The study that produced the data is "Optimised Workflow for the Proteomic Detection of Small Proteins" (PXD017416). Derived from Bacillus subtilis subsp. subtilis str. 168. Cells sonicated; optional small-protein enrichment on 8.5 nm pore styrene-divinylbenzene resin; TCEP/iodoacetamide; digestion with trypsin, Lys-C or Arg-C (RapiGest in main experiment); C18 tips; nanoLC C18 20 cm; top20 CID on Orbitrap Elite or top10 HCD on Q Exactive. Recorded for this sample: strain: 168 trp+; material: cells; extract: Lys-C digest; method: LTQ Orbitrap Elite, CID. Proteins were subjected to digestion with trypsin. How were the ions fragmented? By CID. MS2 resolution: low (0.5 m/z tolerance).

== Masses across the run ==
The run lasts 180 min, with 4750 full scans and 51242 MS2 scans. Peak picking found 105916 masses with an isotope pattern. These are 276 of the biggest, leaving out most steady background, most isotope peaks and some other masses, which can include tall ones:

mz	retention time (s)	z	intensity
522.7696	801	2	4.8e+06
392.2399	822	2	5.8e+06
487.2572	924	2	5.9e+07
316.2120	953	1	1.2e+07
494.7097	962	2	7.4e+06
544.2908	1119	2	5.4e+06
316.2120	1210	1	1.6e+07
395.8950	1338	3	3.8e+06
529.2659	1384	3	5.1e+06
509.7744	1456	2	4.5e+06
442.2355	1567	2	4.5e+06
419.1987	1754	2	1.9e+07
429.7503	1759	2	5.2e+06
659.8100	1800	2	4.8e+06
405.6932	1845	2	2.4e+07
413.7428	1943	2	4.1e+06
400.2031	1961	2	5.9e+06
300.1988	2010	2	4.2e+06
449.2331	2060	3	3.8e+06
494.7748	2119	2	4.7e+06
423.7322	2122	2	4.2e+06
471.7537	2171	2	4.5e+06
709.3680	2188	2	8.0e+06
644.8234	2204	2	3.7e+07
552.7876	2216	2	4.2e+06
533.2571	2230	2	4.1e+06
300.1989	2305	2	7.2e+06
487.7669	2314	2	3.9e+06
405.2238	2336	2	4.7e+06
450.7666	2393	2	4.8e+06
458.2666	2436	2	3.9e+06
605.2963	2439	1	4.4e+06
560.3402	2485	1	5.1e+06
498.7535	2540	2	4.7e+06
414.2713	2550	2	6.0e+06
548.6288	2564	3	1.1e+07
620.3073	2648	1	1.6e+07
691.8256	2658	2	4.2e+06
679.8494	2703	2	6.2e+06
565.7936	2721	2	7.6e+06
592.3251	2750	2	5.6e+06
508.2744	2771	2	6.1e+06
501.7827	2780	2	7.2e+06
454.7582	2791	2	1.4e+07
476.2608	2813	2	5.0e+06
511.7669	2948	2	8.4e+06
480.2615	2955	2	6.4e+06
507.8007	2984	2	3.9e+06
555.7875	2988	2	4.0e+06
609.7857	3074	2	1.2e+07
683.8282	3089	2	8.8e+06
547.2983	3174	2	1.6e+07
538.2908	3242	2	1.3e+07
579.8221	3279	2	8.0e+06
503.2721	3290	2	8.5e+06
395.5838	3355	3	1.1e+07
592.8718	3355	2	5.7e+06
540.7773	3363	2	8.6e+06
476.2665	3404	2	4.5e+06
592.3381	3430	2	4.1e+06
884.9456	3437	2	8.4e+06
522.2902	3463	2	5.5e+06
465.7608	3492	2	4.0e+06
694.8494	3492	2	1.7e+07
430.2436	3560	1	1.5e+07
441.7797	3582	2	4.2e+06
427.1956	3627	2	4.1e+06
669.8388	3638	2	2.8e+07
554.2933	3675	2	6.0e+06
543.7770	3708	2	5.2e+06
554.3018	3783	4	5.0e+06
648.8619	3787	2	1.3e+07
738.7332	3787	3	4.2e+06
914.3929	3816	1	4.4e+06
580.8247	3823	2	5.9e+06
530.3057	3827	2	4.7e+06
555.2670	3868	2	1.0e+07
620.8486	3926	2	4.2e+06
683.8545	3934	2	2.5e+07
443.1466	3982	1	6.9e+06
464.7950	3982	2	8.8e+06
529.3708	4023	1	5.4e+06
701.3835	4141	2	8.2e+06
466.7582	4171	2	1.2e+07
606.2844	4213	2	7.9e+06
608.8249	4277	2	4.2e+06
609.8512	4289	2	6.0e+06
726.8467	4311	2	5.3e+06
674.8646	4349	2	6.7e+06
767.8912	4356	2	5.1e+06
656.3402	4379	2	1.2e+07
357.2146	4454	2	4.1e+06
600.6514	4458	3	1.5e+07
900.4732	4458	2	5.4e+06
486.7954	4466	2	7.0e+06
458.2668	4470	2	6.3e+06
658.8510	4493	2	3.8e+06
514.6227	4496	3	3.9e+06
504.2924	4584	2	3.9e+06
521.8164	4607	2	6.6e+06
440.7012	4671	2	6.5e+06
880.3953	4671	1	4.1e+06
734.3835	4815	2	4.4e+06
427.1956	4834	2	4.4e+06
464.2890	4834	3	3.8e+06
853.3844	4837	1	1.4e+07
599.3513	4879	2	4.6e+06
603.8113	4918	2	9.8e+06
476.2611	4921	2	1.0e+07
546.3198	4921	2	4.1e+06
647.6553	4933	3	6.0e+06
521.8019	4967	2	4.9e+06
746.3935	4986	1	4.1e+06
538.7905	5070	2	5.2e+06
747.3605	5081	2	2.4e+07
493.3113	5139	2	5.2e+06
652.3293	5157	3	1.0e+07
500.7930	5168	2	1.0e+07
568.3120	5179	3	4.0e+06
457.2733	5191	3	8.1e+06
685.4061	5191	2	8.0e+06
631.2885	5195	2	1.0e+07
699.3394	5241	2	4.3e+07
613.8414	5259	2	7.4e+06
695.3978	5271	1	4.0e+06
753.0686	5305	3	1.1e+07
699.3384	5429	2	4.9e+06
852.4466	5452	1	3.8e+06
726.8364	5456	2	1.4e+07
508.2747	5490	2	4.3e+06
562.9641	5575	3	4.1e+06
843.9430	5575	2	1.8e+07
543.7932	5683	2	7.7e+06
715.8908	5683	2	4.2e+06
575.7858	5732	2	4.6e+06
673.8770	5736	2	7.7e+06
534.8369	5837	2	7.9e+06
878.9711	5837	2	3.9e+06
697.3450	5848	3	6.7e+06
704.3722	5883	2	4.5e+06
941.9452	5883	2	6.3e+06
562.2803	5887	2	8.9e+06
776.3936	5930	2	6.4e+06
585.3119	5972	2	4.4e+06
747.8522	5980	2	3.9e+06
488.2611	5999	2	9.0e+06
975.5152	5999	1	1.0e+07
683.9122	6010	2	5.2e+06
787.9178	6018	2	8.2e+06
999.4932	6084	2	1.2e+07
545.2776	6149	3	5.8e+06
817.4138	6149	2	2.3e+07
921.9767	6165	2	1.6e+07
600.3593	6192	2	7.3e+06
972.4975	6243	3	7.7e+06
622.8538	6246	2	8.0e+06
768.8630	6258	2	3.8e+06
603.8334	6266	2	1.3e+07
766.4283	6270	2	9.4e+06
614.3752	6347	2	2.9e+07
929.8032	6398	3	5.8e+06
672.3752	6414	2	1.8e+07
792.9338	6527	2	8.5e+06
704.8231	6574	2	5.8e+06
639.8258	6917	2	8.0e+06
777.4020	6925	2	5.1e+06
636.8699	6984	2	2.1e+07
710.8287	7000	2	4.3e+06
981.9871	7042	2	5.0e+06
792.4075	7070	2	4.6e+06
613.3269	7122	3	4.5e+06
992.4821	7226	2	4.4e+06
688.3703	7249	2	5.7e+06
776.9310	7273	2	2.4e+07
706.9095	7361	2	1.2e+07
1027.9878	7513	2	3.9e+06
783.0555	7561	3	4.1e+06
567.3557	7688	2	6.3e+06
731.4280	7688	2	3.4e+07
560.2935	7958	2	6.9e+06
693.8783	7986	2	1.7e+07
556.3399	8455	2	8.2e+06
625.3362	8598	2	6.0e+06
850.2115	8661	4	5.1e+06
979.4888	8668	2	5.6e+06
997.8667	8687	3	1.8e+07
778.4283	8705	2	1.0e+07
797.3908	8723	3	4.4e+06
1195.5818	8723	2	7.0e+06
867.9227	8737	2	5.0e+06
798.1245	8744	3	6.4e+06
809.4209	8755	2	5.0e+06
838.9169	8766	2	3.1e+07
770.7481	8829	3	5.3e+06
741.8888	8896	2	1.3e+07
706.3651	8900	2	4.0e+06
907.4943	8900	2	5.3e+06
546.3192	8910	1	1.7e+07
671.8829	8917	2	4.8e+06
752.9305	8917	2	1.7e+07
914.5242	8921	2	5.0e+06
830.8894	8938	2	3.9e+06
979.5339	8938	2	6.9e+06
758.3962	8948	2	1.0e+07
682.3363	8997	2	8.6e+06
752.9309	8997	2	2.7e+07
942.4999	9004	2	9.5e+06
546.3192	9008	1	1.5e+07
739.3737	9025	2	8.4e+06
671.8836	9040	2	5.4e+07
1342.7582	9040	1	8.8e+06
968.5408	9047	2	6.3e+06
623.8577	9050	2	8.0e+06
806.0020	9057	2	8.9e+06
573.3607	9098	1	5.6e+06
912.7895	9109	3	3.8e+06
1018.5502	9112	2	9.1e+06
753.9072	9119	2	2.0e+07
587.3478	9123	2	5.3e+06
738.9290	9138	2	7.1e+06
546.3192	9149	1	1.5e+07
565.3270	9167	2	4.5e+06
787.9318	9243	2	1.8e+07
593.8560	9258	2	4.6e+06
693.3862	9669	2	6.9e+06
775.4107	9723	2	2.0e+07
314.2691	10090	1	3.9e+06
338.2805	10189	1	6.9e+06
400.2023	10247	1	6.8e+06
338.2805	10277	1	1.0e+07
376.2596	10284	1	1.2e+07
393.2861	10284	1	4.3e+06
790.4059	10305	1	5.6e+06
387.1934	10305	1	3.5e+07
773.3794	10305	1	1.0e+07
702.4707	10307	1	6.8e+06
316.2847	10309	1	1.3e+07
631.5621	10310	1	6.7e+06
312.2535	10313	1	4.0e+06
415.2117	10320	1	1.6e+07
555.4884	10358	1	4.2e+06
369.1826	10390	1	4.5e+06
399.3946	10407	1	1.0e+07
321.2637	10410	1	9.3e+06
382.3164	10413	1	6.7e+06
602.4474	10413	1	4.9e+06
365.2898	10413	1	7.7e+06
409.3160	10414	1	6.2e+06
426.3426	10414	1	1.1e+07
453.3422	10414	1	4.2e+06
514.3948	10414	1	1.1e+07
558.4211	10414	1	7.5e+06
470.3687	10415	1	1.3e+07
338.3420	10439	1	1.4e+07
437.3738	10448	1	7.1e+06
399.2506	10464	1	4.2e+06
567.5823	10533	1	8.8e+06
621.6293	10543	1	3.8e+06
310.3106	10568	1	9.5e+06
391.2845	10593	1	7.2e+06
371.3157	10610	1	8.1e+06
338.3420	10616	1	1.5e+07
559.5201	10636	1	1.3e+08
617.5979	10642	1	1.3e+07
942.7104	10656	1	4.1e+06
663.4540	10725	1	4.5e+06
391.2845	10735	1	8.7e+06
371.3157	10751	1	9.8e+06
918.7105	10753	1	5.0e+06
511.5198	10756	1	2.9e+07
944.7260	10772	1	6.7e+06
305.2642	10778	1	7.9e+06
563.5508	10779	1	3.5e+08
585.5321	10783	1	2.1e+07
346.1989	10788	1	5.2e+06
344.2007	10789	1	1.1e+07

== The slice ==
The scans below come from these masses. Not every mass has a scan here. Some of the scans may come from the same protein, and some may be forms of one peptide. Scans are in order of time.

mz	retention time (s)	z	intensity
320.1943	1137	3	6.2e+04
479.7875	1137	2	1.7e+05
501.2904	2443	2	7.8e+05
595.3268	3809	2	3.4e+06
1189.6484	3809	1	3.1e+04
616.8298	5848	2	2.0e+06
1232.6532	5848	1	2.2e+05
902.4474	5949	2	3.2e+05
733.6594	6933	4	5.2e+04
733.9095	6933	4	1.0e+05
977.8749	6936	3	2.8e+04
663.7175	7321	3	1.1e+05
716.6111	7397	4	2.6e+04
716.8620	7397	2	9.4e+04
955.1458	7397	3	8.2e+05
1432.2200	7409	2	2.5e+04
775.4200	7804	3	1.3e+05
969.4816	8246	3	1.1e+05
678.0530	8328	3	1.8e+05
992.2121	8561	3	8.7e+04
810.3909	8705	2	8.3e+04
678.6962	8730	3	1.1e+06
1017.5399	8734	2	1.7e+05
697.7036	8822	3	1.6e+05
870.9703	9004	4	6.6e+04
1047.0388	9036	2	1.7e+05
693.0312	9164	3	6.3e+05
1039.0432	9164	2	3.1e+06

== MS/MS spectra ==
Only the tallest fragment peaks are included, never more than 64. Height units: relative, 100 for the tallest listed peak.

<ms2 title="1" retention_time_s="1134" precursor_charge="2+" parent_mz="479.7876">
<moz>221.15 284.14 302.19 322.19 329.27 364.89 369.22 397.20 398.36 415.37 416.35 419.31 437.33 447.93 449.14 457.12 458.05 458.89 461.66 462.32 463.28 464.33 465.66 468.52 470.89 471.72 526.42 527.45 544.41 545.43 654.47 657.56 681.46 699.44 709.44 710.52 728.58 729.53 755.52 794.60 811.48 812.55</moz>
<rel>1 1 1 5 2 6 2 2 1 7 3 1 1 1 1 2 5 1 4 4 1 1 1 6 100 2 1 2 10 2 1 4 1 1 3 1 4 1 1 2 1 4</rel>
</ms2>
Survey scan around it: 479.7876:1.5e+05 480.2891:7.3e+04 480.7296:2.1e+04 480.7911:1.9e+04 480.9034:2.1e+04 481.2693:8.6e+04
Best match: ETAIQRLK
Conf.: 99%
Labelled peaks: 416.35 [y3] | 544.41 [y4] | 657.56 [y5] | 728.58 [y6] | 364.89 [y6++] | 794.60 [b7-H2O] | 470.89 [parent-H2O++] | 545.43 [y4 13C] | 729.53 [y6 13C]

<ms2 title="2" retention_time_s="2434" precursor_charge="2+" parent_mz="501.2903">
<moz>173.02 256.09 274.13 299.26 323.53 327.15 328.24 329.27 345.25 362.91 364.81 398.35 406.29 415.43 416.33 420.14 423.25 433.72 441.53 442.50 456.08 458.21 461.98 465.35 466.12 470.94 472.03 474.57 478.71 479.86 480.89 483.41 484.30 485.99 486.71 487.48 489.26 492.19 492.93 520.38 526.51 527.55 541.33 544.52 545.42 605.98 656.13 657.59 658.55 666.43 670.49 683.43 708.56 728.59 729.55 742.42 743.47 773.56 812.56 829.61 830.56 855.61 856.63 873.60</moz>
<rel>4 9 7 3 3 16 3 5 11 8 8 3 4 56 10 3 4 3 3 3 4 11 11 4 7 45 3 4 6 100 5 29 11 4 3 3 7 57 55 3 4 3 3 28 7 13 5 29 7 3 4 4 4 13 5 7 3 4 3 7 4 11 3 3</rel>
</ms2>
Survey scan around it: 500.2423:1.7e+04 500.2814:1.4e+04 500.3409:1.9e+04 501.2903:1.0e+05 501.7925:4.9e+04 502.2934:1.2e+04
Relative to scan 1, this peptide measures about 43.01 Da heavier. Shared peaks include that scan's y4, y5, y6 and y6++.
Best match: [Carbamyl]-ETAIQRLK
Conf.: 85%
Labelled peaks: 544.52 [y4] | 657.59 [y5] | 728.59 [y6] | 364.81 [y6++] | 829.61 [y7] | 415.43 [y7++] | 173.02 [b1] | 274.13 [b2] | 345.25 [b3] | 458.21 [b4] | 742.42 [b6] | 855.61 [b7] | 398.35 [y3-H2O] | 812.56 [y7-NH3] | 256.09 [b2-H2O] | 327.15 [b3-H2O] | 492.19 [parent-H2O++] | 545.42 [y4 13C] | 658.55 [y5 13C] | 729.55 [y6 13C] | 743.47 [b6 13C] | 830.56 [y7 13C] | 856.63 [b7 13C]

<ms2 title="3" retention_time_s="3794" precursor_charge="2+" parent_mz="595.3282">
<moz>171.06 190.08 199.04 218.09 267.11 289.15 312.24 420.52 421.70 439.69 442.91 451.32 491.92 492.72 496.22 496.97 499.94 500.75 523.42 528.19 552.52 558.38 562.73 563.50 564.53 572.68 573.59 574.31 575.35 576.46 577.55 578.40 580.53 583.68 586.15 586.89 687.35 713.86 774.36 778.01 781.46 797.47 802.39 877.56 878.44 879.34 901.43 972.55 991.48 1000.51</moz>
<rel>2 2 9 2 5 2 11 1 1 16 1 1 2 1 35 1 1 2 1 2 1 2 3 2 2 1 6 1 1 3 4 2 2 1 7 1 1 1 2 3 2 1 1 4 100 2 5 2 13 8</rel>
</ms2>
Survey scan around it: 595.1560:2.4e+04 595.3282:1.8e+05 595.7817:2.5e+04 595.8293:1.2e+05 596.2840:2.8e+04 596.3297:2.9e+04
Best match: VVIPSTPYDAK
Conf.: 99%
Labelled peaks: 496.22 [y4] | 781.46 [y7] | 878.44 [y8] | 439.69 [y8++] | 991.48 [y9] | 199.04 [b2] | 312.24 [b3] | 171.06 [a2] | 879.34 [y8 13C]

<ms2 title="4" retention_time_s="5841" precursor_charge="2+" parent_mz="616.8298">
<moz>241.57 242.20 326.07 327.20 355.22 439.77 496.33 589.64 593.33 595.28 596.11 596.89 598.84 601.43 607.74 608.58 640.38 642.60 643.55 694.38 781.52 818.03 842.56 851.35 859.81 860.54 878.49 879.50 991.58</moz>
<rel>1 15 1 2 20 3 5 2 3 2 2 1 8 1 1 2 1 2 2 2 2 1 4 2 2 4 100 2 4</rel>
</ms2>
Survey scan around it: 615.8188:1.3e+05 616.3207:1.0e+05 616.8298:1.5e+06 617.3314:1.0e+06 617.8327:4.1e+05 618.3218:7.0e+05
Compared with scan 3, the neutral mass is about 43.00 Da heavier. Recurring here: scan 3's y4, y7, y8, y8++ and y9. Moved by the same mass: that scan's b2 to 242.20, b3 to 355.22.
Best match: [Carbamyl]-VVIPSTPYDAK
Conf.: 85%
Labelled peaks: 496.33 [y4] | 593.33 [y5] | 694.38 [y6] | 781.52 [y7] | 878.49 [y8] | 439.77 [y8++] | 991.58 [y9] | 242.20 [b2] | 355.22 [b3] | 640.38 [b6] | 860.54 [y8-H2O] | 327.20 [a3] | 879.50 [y8 13C]

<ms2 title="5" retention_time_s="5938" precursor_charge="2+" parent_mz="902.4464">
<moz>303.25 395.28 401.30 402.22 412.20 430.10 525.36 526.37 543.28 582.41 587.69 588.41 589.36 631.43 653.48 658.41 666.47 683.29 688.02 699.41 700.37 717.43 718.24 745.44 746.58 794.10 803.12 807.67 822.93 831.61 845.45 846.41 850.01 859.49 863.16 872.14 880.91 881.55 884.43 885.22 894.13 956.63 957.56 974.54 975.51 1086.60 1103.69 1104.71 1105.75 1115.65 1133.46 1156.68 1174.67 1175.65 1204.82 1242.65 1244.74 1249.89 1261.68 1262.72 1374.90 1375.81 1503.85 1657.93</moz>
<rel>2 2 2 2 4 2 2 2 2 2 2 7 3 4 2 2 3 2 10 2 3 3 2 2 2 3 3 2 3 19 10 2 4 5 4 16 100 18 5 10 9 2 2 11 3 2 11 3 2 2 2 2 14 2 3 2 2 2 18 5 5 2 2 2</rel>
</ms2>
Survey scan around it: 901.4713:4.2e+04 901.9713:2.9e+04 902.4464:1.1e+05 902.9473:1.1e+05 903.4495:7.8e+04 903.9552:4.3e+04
Best match: [Carbamyl]-VGTELSAEEQEWVRK
Conf.: 80%
Labelled peaks: 303.25 [y2] | 588.41 [y4] | 717.43 [y5] | 845.45 [y6] | 974.54 [y7] | 1103.69 [y8] | 1174.67 [y9] | 1261.68 [y10] | 631.43 [y10++] | 1374.90 [y11] | 688.02 [y11++] | 803.12 [y13++] | 831.61 [y14++] | 1657.93 [b14] | 700.37 [y5-NH3] | 957.56 [y7-NH3] | 1156.68 [y9-H2O] | 794.10 [y13-H2O++] | 412.20 [b4-H2O] | 525.36 [b5-H2O] | 683.29 [b7-H2O] | 589.36 [y4 13C] | 846.41 [y6 13C] | 975.51 [y7 13C] | 1104.71 [y8 13C] | 1175.65 [y9 13C] | 1262.72 [y10 13C] | 1375.81 [y11 13C]

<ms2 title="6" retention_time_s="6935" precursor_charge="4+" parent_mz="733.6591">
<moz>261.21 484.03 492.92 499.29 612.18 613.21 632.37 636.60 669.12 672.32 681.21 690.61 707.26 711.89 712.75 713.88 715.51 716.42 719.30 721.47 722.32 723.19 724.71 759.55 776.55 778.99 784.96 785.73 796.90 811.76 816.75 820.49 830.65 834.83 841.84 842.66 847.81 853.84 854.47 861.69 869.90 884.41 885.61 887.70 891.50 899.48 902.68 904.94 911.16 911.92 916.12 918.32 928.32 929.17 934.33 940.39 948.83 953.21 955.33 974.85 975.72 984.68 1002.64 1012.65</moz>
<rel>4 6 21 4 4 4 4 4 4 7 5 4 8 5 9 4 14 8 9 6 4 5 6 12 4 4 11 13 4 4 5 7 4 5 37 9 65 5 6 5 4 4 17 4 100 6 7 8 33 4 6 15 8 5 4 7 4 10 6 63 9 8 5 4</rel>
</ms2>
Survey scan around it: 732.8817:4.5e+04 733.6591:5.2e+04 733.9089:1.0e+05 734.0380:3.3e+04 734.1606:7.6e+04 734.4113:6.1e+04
Best match: LFMPIRVAVTGQTHGPELPQSIELIGK
Conf.: 99%
Labelled peaks: 672.32 [y6] | 984.68 [y9] | 492.92 [y9++] | 902.68 [y17++] | 953.21 [y18++] | 1002.64 [y19++] | 847.81 [y24+++] | 891.50 [y25+++] | 261.21 [b2] | 928.32 [b8] | 776.55 [b14++] | 918.32 [b17++] | 974.85 [b18++] | 759.55 [y7 or y14++] | 929.17 [b8 13C]

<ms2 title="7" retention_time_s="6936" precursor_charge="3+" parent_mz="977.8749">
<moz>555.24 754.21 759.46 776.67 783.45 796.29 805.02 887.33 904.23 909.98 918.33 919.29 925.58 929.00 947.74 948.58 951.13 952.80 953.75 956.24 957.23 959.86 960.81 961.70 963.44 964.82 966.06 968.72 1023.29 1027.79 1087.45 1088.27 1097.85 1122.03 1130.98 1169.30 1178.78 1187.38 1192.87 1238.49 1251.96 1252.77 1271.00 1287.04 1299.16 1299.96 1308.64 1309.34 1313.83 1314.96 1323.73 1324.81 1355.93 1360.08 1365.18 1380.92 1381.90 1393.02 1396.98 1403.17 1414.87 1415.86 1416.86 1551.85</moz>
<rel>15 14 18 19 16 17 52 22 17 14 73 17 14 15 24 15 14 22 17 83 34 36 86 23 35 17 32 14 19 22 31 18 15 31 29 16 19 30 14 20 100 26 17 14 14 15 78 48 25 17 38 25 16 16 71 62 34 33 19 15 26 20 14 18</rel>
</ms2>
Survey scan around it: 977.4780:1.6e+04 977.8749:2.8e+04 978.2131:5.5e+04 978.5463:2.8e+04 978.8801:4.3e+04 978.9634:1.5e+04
Best match: LFMPIRVAVTGQTHGPELPQSIELIGK
Conf.: 99%
Labelled peaks: 1097.85 [y10] | 1323.73 [y12] | 1380.92 [y13] | 1271.00 [y24++] | 1027.79 [b9] | 1313.83 [b12] | 1414.87 [b13] | 1551.85 [b14] | 776.67 [b14++] | 805.02 [b15++] | 918.33 [b17++] | 1023.29 [b19++] | 1087.45 [b20++] | 1130.98 [b21++] | 1187.38 [b22++] | 1251.96 [b23++] | 1308.64 [b24++] | 1365.18 [b25++] | 1355.93 [b25-H2O++] | 759.46 [y7 or y14++] | 1314.96 [b12 13C] | 1324.81 [y12 13C] | 1381.90 [y13 13C] | 1415.86 [b13 13C]

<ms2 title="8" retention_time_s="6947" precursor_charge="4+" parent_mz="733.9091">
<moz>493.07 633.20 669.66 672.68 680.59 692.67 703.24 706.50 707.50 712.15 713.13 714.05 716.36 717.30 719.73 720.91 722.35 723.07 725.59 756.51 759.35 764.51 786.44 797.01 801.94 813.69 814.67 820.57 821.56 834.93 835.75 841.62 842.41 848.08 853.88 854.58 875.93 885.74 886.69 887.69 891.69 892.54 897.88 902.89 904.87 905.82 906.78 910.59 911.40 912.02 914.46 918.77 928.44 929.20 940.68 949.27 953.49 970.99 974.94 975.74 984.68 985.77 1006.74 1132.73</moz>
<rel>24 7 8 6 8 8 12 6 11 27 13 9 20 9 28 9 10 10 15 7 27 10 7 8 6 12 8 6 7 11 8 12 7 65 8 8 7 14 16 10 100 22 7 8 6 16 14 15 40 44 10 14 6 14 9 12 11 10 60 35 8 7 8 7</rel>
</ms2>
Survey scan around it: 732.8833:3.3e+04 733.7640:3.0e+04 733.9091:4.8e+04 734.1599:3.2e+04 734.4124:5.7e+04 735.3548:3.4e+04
Best match: LFMPIRVAVTGQTHGPELPQSIELIGK via the M+1 peak
Conf.: 85%
Also possible: LFMPIRVAVTGQ[Deamidated]THGPELPQSIELIGK (10%)
Either deamidation, or the instrument picked a heavier isotope.
Labelled peaks, assuming the first: 984.68 [y9] | 493.07 [y9++] | 902.89 [y17++] | 953.49 [y18++] | 928.44 [b8] | 974.94 [b18++] | 834.93 [b23+++] | 759.35 [y7 or y14++] | 910.59 [b8-H2O or b25+++]

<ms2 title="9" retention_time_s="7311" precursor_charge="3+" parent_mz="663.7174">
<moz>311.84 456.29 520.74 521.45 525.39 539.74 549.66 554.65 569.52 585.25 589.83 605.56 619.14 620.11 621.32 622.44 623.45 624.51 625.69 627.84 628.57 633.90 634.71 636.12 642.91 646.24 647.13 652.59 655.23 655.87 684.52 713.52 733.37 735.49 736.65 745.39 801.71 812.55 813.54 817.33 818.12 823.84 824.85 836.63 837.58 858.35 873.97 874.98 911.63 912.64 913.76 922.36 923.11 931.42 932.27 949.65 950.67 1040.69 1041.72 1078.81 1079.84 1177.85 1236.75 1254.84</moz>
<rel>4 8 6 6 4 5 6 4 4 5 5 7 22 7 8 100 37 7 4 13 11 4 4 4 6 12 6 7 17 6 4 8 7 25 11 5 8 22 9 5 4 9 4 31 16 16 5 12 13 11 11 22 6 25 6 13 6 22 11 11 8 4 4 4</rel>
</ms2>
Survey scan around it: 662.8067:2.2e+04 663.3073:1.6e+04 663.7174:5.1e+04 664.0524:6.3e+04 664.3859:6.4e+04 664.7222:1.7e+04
Best match: KLDLDQVVELTLPHLQK
Conf.: 99%
Labelled peaks: 525.39 [y4] | 622.44 [y5] | 735.49 [y6] | 836.63 [y7] | 949.65 [y8] | 1078.81 [y9] | 1177.85 [y10] | 874.98 [y15++] | 931.42 [y16++] | 713.52 [b6] | 812.55 [b7] | 911.63 [b8] | 456.29 [b8++] | 1040.69 [b9] | 1254.84 [b11] | 627.84 [b11++] | 684.52 [b12++] | 801.71 [b14++] | 858.35 [b15++] | 1236.75 [b11-H2O] | 619.14 [b11-H2O++] | 922.36 [b16++ or y16-H2O++] | 623.45 [y5 13C] | 736.65 [y6 13C] | 813.54 [b7 13C] | 837.58 [y7 13C] | 950.67 [y8 13C] | 1041.72 [b9 13C] | 1079.84 [y9 13C]

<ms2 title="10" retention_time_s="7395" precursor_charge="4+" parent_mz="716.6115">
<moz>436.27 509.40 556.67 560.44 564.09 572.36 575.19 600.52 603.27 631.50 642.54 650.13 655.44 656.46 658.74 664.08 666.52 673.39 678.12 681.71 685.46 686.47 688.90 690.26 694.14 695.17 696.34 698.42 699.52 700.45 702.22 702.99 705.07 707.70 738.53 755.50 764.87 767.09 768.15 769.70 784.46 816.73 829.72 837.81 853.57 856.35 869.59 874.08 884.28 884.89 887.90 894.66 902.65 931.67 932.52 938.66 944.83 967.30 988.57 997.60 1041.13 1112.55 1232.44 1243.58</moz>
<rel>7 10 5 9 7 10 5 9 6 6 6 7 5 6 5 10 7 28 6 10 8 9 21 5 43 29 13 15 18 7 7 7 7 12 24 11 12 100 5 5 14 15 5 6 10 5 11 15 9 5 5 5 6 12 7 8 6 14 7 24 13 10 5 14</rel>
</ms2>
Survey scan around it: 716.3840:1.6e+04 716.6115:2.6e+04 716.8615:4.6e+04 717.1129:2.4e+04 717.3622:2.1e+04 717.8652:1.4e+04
Best match: NDENVLVFGEDVGVNGGVFRATEGLQK
Conf.: 99%
Labelled peaks: 902.65 [y8] | 688.90 [y13++] | 738.53 [y14++] | 767.09 [y15++] | 816.73 [y16++] | 874.08 [y17++] | 938.66 [y18++] | 967.30 [y19++] | 694.14 [y20+++] | 572.36 [b5] | 685.46 [b6] | 784.46 [b7] | 931.67 [b8] | 988.57 [b9] | 932.52 [b8 13C]

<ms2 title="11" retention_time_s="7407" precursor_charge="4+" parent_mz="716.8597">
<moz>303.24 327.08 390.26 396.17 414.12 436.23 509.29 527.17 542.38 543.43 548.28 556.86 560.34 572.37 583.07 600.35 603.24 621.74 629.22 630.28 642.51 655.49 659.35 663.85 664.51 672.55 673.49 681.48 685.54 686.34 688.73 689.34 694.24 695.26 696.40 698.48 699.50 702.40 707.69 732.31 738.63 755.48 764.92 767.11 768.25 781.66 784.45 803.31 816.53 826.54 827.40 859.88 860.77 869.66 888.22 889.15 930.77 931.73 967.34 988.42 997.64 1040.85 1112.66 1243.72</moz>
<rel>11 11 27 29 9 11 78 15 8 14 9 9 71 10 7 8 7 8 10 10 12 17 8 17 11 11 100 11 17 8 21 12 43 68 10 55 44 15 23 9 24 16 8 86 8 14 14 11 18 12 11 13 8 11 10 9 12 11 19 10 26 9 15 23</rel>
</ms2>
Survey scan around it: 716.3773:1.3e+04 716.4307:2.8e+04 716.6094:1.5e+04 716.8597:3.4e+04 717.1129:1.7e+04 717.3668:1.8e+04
Best match: NDENVLVFGEDVGVNGGVFRATEGLQK via the M+1 peak
Conf.: 50%
Also possible: NDENVLVFGEDVGVN[Deamidated]GGVFRATEGLQK (35%)
Either deamidation, or the instrument picked a heavier isotope.
Labelled peaks, assuming the first: 603.24 [y11++] | 689.34 [y13++] | 738.63 [y14++] | 767.11 [y15++] | 816.53 [y16++] | 583.07 [y17+++] | 967.34 [y19++] | 1040.85 [y20++] | 694.24 [y20+++] | 764.92 [y22+++] | 572.37 [b5] | 784.45 [b7] | 988.42 [b9] | 695.26 [b13++]

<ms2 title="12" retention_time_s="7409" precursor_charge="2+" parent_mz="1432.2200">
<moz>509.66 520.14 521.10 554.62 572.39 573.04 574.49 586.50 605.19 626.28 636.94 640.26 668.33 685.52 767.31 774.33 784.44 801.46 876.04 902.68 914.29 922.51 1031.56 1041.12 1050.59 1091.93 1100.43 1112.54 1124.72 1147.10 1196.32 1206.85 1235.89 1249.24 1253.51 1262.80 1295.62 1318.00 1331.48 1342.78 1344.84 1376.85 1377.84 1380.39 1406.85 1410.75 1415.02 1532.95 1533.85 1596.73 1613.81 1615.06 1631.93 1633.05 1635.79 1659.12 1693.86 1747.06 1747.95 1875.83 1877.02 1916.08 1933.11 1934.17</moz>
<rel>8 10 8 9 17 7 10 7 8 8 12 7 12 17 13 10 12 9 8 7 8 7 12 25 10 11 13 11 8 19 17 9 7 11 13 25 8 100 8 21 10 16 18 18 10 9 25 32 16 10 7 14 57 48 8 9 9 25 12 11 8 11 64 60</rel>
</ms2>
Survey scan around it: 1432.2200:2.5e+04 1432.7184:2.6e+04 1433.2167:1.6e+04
The same neutral mass as scan 10, in a different charge state and at about the same time. Shared peaks include scan 10's b5, b6, b7 and y8.
Best match: NDENVLVFGEDVGVNGGVFRATEGLQK
Conf.: 99%
Labelled peaks: 574.49 [y5] | 902.68 [y8] | 1262.80 [y12] | 1376.85 [y13] | 1532.95 [y15] | 1631.93 [y16] | 1747.06 [y17] | 1933.11 [y19] | 1196.32 [y23++] | 1253.51 [y24++] | 1318.00 [y25++] | 572.39 [b5] | 685.52 [b6] | 784.44 [b7] | 1615.06 [y16-NH3] | 1916.08 [y19-NH3] | 668.33 [b6-NH3] | 1533.85 [y15 13C] | 1633.05 [y16 13C] | 1747.95 [y17 13C] | 1934.17 [y19 13C]

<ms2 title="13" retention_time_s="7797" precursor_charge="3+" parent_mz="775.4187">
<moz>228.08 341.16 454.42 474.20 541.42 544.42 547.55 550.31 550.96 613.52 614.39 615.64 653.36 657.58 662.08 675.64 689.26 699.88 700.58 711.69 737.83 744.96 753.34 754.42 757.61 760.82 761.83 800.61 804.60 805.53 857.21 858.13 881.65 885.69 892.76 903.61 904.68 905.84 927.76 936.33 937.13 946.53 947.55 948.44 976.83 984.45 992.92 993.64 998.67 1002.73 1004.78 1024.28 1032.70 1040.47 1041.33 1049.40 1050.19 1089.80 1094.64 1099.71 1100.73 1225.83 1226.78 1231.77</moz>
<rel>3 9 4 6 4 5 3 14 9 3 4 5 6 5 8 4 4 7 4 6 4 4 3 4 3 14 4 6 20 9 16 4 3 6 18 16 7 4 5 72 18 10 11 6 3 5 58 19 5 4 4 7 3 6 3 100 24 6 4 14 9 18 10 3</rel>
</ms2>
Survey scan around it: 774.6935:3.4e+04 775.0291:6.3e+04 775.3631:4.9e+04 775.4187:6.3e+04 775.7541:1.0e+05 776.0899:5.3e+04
Best match: [Carbamidomethyl]-GLLISAIRDNDPVVFLEHMK
Conf.: 70%
Labelled peaks: 544.42 [y4] | 657.58 [y5] | 804.60 [y6] | 903.61 [y7] | 1002.73 [y8] | 1099.71 [y9] | 550.31 [y9++] | 800.61 [y13++] | 857.21 [y14++] | 892.76 [y15++] | 936.33 [y16++] | 992.92 [y17++] | 1049.40 [y18++] | 341.16 [b3] | 454.42 [b4] | 541.42 [b5] | 881.65 [b8] | 1225.83 [b11] | 613.52 [b11++] | 711.69 [b13++] | 760.82 [b14++] | 1024.28 [b18++] | 1089.80 [b19++] | 946.53 [b17-H2O++] | 805.53 [y6 13C] | 904.68 [y7 13C] | 1100.73 [y9 13C] | 1226.78 [b11 13C]

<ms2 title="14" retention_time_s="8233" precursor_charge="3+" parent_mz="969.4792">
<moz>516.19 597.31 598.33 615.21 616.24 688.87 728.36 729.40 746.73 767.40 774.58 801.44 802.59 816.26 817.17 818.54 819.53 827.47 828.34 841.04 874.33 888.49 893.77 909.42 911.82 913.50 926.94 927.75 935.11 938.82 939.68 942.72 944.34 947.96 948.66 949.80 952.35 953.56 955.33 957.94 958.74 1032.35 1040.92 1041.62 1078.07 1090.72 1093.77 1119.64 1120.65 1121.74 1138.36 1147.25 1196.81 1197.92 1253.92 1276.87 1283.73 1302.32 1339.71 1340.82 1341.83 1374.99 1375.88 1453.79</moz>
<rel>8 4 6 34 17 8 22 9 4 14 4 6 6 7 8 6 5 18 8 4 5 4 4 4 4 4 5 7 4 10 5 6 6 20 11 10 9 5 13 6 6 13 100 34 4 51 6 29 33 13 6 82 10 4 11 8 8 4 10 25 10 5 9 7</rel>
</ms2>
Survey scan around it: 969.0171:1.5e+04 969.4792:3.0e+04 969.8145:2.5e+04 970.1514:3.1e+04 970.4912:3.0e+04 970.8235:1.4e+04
Best match: [Carbamyl]-NDENVLVFGEDVGVNGGVFRATEGLQK
Conf.: 35%
Labelled peaks: 688.87 [y13++] | 767.40 [y15++] | 938.82 [y18++] | 1040.92 [y20++] | 516.19 [b4] | 615.21 [b5] | 728.36 [b6] | 827.47 [b7] | 597.31 [b5-H2O] | 598.33 [b5-NH3] | 616.24 [b5 13C] | 729.40 [b6 13C] | 828.34 [b7 13C]

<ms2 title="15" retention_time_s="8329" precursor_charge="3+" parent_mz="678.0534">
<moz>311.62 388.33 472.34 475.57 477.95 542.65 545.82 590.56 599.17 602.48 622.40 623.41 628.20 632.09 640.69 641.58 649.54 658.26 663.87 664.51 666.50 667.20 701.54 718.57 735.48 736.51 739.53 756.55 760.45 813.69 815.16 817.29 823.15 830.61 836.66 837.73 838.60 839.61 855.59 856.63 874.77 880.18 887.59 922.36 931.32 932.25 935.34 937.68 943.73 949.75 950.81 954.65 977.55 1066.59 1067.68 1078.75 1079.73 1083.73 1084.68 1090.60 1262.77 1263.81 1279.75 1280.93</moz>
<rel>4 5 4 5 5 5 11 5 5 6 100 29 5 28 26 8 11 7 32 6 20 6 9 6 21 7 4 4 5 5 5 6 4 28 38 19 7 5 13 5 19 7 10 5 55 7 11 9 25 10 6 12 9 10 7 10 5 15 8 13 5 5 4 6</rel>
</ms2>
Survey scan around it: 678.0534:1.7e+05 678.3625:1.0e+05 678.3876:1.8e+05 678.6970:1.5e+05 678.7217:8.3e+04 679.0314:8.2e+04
Relative to scan 9, this peptide measures about 43.01 Da heavier. Recurring here: that scan's y5, y6, y7, y8, y9, y15++ and y16++. Shifted by that mass, divided by the ion's charge: scan 9's b6 to 756.55, b7 to 855.59, b8 to 954.65, b8++ to 477.95, b9 to 1083.73.
Best match: [Carbamyl]-KLDLDQVVELTLPHLQK
Conf.: 85%
Labelled peaks: 388.33 [y3] | 622.40 [y5] | 735.48 [y6] | 836.66 [y7] | 949.75 [y8] | 475.57 [y8++] | 1078.75 [y9] | 760.45 [y13++] | 817.29 [y14++] | 874.77 [y15++] | 931.32 [y16++] | 756.55 [b6] | 855.59 [b7] | 954.65 [b8] | 477.95 [b8++] | 1083.73 [b9] | 542.65 [b9++] | 599.17 [b10++] | 649.54 [b11++] | 823.15 [b14++] | 943.73 [b16++] | 718.57 [y6-NH3] | 739.53 [b6-NH3] | 640.69 [b11-H2O++] | 623.41 [y5 13C] | 736.51 [y6 13C] | 837.73 [y7 13C] | 856.63 [b7 13C] | 950.81 [y8 13C] | 1079.73 [y9 13C] | 1084.68 [b9 13C]

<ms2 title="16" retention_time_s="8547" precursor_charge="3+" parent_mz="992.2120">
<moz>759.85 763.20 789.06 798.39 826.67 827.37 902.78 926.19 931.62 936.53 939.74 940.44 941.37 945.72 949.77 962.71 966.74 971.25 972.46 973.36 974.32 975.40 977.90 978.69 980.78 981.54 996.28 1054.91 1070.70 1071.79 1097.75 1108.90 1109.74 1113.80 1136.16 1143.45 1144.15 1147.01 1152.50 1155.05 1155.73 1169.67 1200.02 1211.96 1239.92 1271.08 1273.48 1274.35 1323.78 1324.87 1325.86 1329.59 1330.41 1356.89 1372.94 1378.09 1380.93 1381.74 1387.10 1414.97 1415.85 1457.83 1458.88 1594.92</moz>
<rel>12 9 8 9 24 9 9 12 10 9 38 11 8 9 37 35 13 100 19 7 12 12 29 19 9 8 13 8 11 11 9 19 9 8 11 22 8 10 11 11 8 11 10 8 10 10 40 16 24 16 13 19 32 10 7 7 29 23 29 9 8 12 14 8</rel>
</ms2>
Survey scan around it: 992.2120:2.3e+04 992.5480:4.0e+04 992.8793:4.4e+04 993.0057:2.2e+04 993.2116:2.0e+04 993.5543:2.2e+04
Compared with scan 6, the neutral mass is about 43.01 Da heavier. Recurring here: that scan's y17++. Moved by the same mass, divided by the ion's charge: that scan's b17++ to 939.74, b18++ to 996.28.
Best match: [Carbamyl]-LFMPIRVAVTGQTHGPELPQSIELIGK
Conf.: 75%
Labelled peaks: 1097.75 [y10] | 1323.78 [y12] | 1380.93 [y13] | 902.78 [y17++] | 1271.08 [y24++] | 940.44 [y26+++] | 1070.70 [b9] | 1356.89 [b12] | 1457.83 [b13] | 1594.92 [b14] | 826.67 [b15++] | 939.74 [b17++] | 996.28 [b18++] | 1108.90 [b20++] | 1152.50 [b21++] | 1273.48 [b23++] | 1329.59 [b24++] | 1414.97 [b26++] | 789.06 [b14-H2O++] | 1324.87 [y12 13C] | 1381.74 [y13 13C] | 1458.88 [b13 13C]

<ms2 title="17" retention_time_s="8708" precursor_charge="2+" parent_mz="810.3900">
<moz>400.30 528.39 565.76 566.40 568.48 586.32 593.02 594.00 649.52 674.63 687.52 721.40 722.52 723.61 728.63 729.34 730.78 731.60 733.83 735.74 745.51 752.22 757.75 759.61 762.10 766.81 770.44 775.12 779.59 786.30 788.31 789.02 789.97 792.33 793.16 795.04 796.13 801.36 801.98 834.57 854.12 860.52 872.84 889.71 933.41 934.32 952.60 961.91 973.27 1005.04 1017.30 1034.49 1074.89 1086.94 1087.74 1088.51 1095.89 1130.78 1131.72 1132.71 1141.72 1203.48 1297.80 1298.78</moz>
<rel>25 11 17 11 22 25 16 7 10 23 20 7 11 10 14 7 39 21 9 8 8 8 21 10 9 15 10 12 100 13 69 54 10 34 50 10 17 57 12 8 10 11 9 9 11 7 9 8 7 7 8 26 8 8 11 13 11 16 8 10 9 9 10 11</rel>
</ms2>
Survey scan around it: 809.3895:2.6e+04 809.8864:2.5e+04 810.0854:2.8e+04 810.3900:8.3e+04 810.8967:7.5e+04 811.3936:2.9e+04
Best match: unknown

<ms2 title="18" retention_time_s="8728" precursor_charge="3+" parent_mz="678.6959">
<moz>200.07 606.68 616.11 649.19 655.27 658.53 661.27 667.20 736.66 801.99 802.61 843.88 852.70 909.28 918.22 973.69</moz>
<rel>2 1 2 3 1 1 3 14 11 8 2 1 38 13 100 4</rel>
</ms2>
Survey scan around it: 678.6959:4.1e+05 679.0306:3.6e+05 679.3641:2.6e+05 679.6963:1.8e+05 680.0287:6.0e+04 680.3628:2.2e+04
Best match: AQMTMIQAITDALRTELK
Conf.: 90%
Labelled peaks: 736.66 [y13++] | 801.99 [y14++] | 852.70 [y15++] | 918.22 [y16++] | 200.07 [b2] | 909.28 [y16-H2O++] | 649.19 [y17-H2O+++]

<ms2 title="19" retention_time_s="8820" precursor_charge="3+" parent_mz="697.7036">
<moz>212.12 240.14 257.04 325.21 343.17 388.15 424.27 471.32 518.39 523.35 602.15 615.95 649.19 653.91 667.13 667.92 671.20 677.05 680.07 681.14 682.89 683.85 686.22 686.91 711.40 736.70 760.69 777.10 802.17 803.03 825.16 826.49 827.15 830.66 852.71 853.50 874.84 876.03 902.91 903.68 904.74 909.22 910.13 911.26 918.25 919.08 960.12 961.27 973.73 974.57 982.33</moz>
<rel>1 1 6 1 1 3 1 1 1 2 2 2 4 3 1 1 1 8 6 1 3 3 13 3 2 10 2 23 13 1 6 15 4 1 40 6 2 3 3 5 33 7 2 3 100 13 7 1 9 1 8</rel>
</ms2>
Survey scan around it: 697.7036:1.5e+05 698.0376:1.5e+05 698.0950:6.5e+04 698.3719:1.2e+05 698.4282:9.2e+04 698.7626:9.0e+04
Compared with scan 18, the neutral mass is about 57.02 Da heavier. Recurring here: scan 18's y13++, y14++, y15++ and y16++. Moved by the same mass: scan 18's b2 to 257.04.
Best match: [Carbamidomethyl]-AQMTMIQAITDALRTELK
Conf.: 70%
Labelled peaks: 615.95 [y11++] | 680.07 [y12++] | 736.70 [y13++] | 802.17 [y14++] | 852.71 [y15++] | 918.25 [y16++] | 982.33 [y17++] | 257.04 [b2] | 388.15 [b3] | 602.15 [b5-H2O]

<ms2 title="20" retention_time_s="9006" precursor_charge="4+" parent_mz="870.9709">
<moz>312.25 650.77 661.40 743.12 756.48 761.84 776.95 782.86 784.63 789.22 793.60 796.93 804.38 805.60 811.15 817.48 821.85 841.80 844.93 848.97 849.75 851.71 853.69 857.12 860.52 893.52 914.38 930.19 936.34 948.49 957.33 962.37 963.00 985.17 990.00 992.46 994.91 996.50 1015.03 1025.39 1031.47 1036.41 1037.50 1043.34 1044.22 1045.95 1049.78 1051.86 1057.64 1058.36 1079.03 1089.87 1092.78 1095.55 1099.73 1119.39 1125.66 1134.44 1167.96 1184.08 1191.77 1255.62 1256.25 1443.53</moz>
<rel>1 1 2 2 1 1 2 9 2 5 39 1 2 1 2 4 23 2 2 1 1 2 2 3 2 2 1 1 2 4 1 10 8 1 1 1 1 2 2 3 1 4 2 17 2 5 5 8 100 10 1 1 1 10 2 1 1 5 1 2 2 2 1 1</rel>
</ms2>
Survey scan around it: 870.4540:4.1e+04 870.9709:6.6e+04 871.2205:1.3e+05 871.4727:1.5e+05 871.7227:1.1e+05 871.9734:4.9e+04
Best match: none found

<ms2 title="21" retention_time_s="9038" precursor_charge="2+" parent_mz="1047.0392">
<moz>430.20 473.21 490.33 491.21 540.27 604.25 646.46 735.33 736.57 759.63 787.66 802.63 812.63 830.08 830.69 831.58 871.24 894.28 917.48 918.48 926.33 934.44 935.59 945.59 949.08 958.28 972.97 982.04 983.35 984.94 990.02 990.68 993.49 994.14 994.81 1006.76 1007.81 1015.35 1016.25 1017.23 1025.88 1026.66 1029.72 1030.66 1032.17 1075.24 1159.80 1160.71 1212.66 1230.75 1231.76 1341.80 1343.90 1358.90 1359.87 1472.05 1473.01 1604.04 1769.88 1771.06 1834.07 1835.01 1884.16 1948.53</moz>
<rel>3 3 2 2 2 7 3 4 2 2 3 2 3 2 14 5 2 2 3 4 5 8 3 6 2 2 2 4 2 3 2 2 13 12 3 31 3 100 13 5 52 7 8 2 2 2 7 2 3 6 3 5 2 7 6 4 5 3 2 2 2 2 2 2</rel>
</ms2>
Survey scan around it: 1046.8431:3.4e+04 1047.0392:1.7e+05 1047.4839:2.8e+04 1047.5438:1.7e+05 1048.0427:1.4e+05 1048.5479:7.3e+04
Best match: [Carbamyl]-AQM[Oxidation]TMIQAITDALRTELK
Conf.: 75%
Also possible: [Carbamyl]-AQMTM[Oxidation]IQAITDALRTELK (10%)
Same sequence; the site is what is uncertain.
Labelled peaks, assuming the first: 490.33 [y4] | 646.46 [y5] | 759.63 [y6] | 830.69 [y7] | 945.59 [y8] | 1159.80 [y10] | 1230.75 [y11] | 1358.90 [y12] | 1472.05 [y13] | 926.33 [y16++] | 491.21 [b4] | 735.33 [b6] | 934.44 [b8] | 1604.04 [b14] | 812.63 [y7-H2O] | 1212.66 [y11-H2O] | 1341.80 [y12-NH3] | 604.25 [b5-H2O] | 917.48 [b8-NH3] | 831.58 [y7 13C] | 935.59 [b8 13C] | 1160.71 [y10 13C] | 1231.76 [y11 13C] | 1359.87 [y12 13C]

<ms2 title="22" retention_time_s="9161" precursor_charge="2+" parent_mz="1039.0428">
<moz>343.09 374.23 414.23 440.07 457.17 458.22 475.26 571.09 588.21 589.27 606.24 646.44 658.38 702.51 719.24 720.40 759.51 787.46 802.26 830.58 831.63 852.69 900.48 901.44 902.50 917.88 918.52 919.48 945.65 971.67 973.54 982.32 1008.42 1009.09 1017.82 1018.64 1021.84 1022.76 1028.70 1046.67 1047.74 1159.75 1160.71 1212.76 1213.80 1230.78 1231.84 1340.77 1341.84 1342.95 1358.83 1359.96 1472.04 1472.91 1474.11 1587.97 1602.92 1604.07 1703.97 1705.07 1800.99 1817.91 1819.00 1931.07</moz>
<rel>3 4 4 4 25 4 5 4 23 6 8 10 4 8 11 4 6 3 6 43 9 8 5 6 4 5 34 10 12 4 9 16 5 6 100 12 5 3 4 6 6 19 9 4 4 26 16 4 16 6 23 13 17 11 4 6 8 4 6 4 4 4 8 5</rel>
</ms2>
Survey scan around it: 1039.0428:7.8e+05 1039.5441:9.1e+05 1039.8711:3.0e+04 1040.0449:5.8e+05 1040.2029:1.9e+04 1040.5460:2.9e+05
Best match: [Carbamyl]-AQMTMIQAITDALRTELK
Conf.: 85%
Labelled peaks: 646.44 [y5] | 759.51 [y6] | 830.58 [y7] | 945.65 [y8] | 1046.67 [y9] | 1159.75 [y10] | 1230.78 [y11] | 1358.83 [y12] | 1472.04 [y13] | 1602.92 [y14] | 802.26 [y14++] | 1703.97 [y15] | 852.69 [y15++] | 982.32 [y17++] | 374.23 [b3] | 475.26 [b4] | 606.24 [b5] | 719.24 [b6] | 918.52 [b8] | 1587.97 [b14] | 1817.91 [b16] | 1931.07 [b17] | 1028.70 [y9-H2O] | 1212.76 [y11-H2O] | 1213.80 [y11-NH3] | 1340.77 [y12-H2O] | 1341.84 [y12-NH3] | 457.17 [b4-H2O] | 588.21 [b5-H2O] | 702.51 [b6-NH3] | 900.48 [b8-H2O] | 901.44 [b8-NH3] | 1800.99 [b16-NH3] | 720.40 [b6 13C] | 831.63 [y7 13C] | 902.50 [b8-NH3 13C] | 919.48 [b8 13C] | 1160.71 [y10 13C] | 1231.84 [y11 13C] | 1342.95 [y12-NH3 13C] | 1359.96 [y12 13C] | 1472.91 [y13 13C] | 1604.07 [y14 13C] | 1705.07 [y15 13C]

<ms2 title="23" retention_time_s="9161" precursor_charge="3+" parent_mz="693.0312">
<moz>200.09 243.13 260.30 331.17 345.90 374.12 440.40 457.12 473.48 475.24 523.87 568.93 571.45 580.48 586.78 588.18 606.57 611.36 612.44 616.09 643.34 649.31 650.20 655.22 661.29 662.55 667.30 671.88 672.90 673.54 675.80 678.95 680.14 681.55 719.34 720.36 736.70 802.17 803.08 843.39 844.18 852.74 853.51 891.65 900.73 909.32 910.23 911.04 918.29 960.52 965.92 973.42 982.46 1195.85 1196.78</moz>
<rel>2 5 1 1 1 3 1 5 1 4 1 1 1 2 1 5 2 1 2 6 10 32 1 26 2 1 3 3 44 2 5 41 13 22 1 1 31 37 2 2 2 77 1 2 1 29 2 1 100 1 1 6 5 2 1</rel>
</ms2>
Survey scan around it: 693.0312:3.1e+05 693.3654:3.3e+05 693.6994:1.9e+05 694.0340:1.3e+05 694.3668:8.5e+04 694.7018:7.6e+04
The same neutral mass as scan 22, in a different charge state and at about the same time. Recurring here: that scan's b3, b4, y14++, y15++ and y17++.
Best match: [Carbamyl]-AQMTMIQAITDALRTELK
Conf.: 90%
Labelled peaks: 616.09 [y11++] | 736.70 [y13++] | 802.17 [y14++] | 852.74 [y15++] | 982.46 [y17++] | 655.22 [y17+++] | 243.13 [b2] | 374.12 [b3] | 475.24 [b4] | 457.12 [b4-H2O] | 588.18 [b5-H2O] | 909.32 [b16++ or y16-H2O++] | 918.29 [y16++ or b8]

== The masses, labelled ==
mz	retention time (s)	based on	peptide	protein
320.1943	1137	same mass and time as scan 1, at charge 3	ETAIQRLK	gltX
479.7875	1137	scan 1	ETAIQRLK	gltX
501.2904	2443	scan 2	[Carbamyl]-ETAIQRLK	gltX
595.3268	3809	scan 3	VVIPSTPYDAK	pdhB
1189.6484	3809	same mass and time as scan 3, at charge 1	VVIPSTPYDAK	pdhB
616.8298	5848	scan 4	[Carbamyl]-VVIPSTPYDAK	pdhB
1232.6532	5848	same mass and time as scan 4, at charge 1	[Carbamyl]-VVIPSTPYDAK	pdhB
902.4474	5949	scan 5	[Carbamyl]-VGTELSAEEQEWVRK (uncertain)	gltX, if the peptide is right
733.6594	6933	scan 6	LFMPIRVAVTGQTHGPELPQSIELIGK	gltX
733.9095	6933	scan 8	LFMPIRVAVTGQTHGPELPQSIELIGK via the M+1 peak	gltX
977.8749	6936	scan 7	LFMPIRVAVTGQTHGPELPQSIELIGK	gltX
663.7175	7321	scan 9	KLDLDQVVELTLPHLQK	gltX
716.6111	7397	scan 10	NDENVLVFGEDVGVNGGVFRATEGLQK	pdhB
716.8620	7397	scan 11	NDENVLVFGEDVGVNGGVFRATEGLQK via the M+1 peak (uncertain)	pdhB
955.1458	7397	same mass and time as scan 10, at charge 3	NDENVLVFGEDVGVNGGVFRATEGLQK	pdhB
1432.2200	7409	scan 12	NDENVLVFGEDVGVNGGVFRATEGLQK	pdhB
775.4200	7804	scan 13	[Carbamidomethyl]-GLLISAIRDNDPVVFLEHMK (uncertain)	pdhB, if the peptide is right
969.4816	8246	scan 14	[Carbamyl]-NDENVLVFGEDVGVNGGVFRATEGLQK (only a guess)	pdhB, if the peptide is right
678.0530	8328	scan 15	[Carbamyl]-KLDLDQVVELTLPHLQK	gltX
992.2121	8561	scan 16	[Carbamyl]-LFMPIRVAVTGQTHGPELPQSIELIGK (uncertain)	gltX, if the peptide is right
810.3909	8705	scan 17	unknown	-
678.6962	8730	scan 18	AQMTMIQAITDALRTELK	pdhB
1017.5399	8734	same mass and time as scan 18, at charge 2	AQMTMIQAITDALRTELK	pdhB
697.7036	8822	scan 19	[Carbamidomethyl]-AQMTMIQAITDALRTELK (uncertain)	pdhB, if the peptide is right
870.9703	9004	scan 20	unknown	-
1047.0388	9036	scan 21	[Carbamyl]-AQM[Oxidation]TMIQAITDALRTELK (site uncertain)	pdhB
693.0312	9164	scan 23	[Carbamyl]-AQMTMIQAITDALRTELK	pdhB
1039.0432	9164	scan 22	[Carbamyl]-AQMTMIQAITDALRTELK	pdhB

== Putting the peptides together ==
- Scans 1, 2, 6, 7, 8, 9 and 15: 3 peptides of Glutamate--tRNA ligase (gltX, P22250). These scans cover residues 331-347 and 447-481 of its 483 residues. Scans 5 and 16 may belong here too.
- Scans 3, 4, 10, 11, 12, 18, 21, 22 and 23: 3 peptides of Pyruvate dehydrogenase E1 component subunit beta (pdhB, P21882). These scans cover residues 2-46 and 145-155 of its 325 residues. Scans 13, 14 and 19 may belong here too.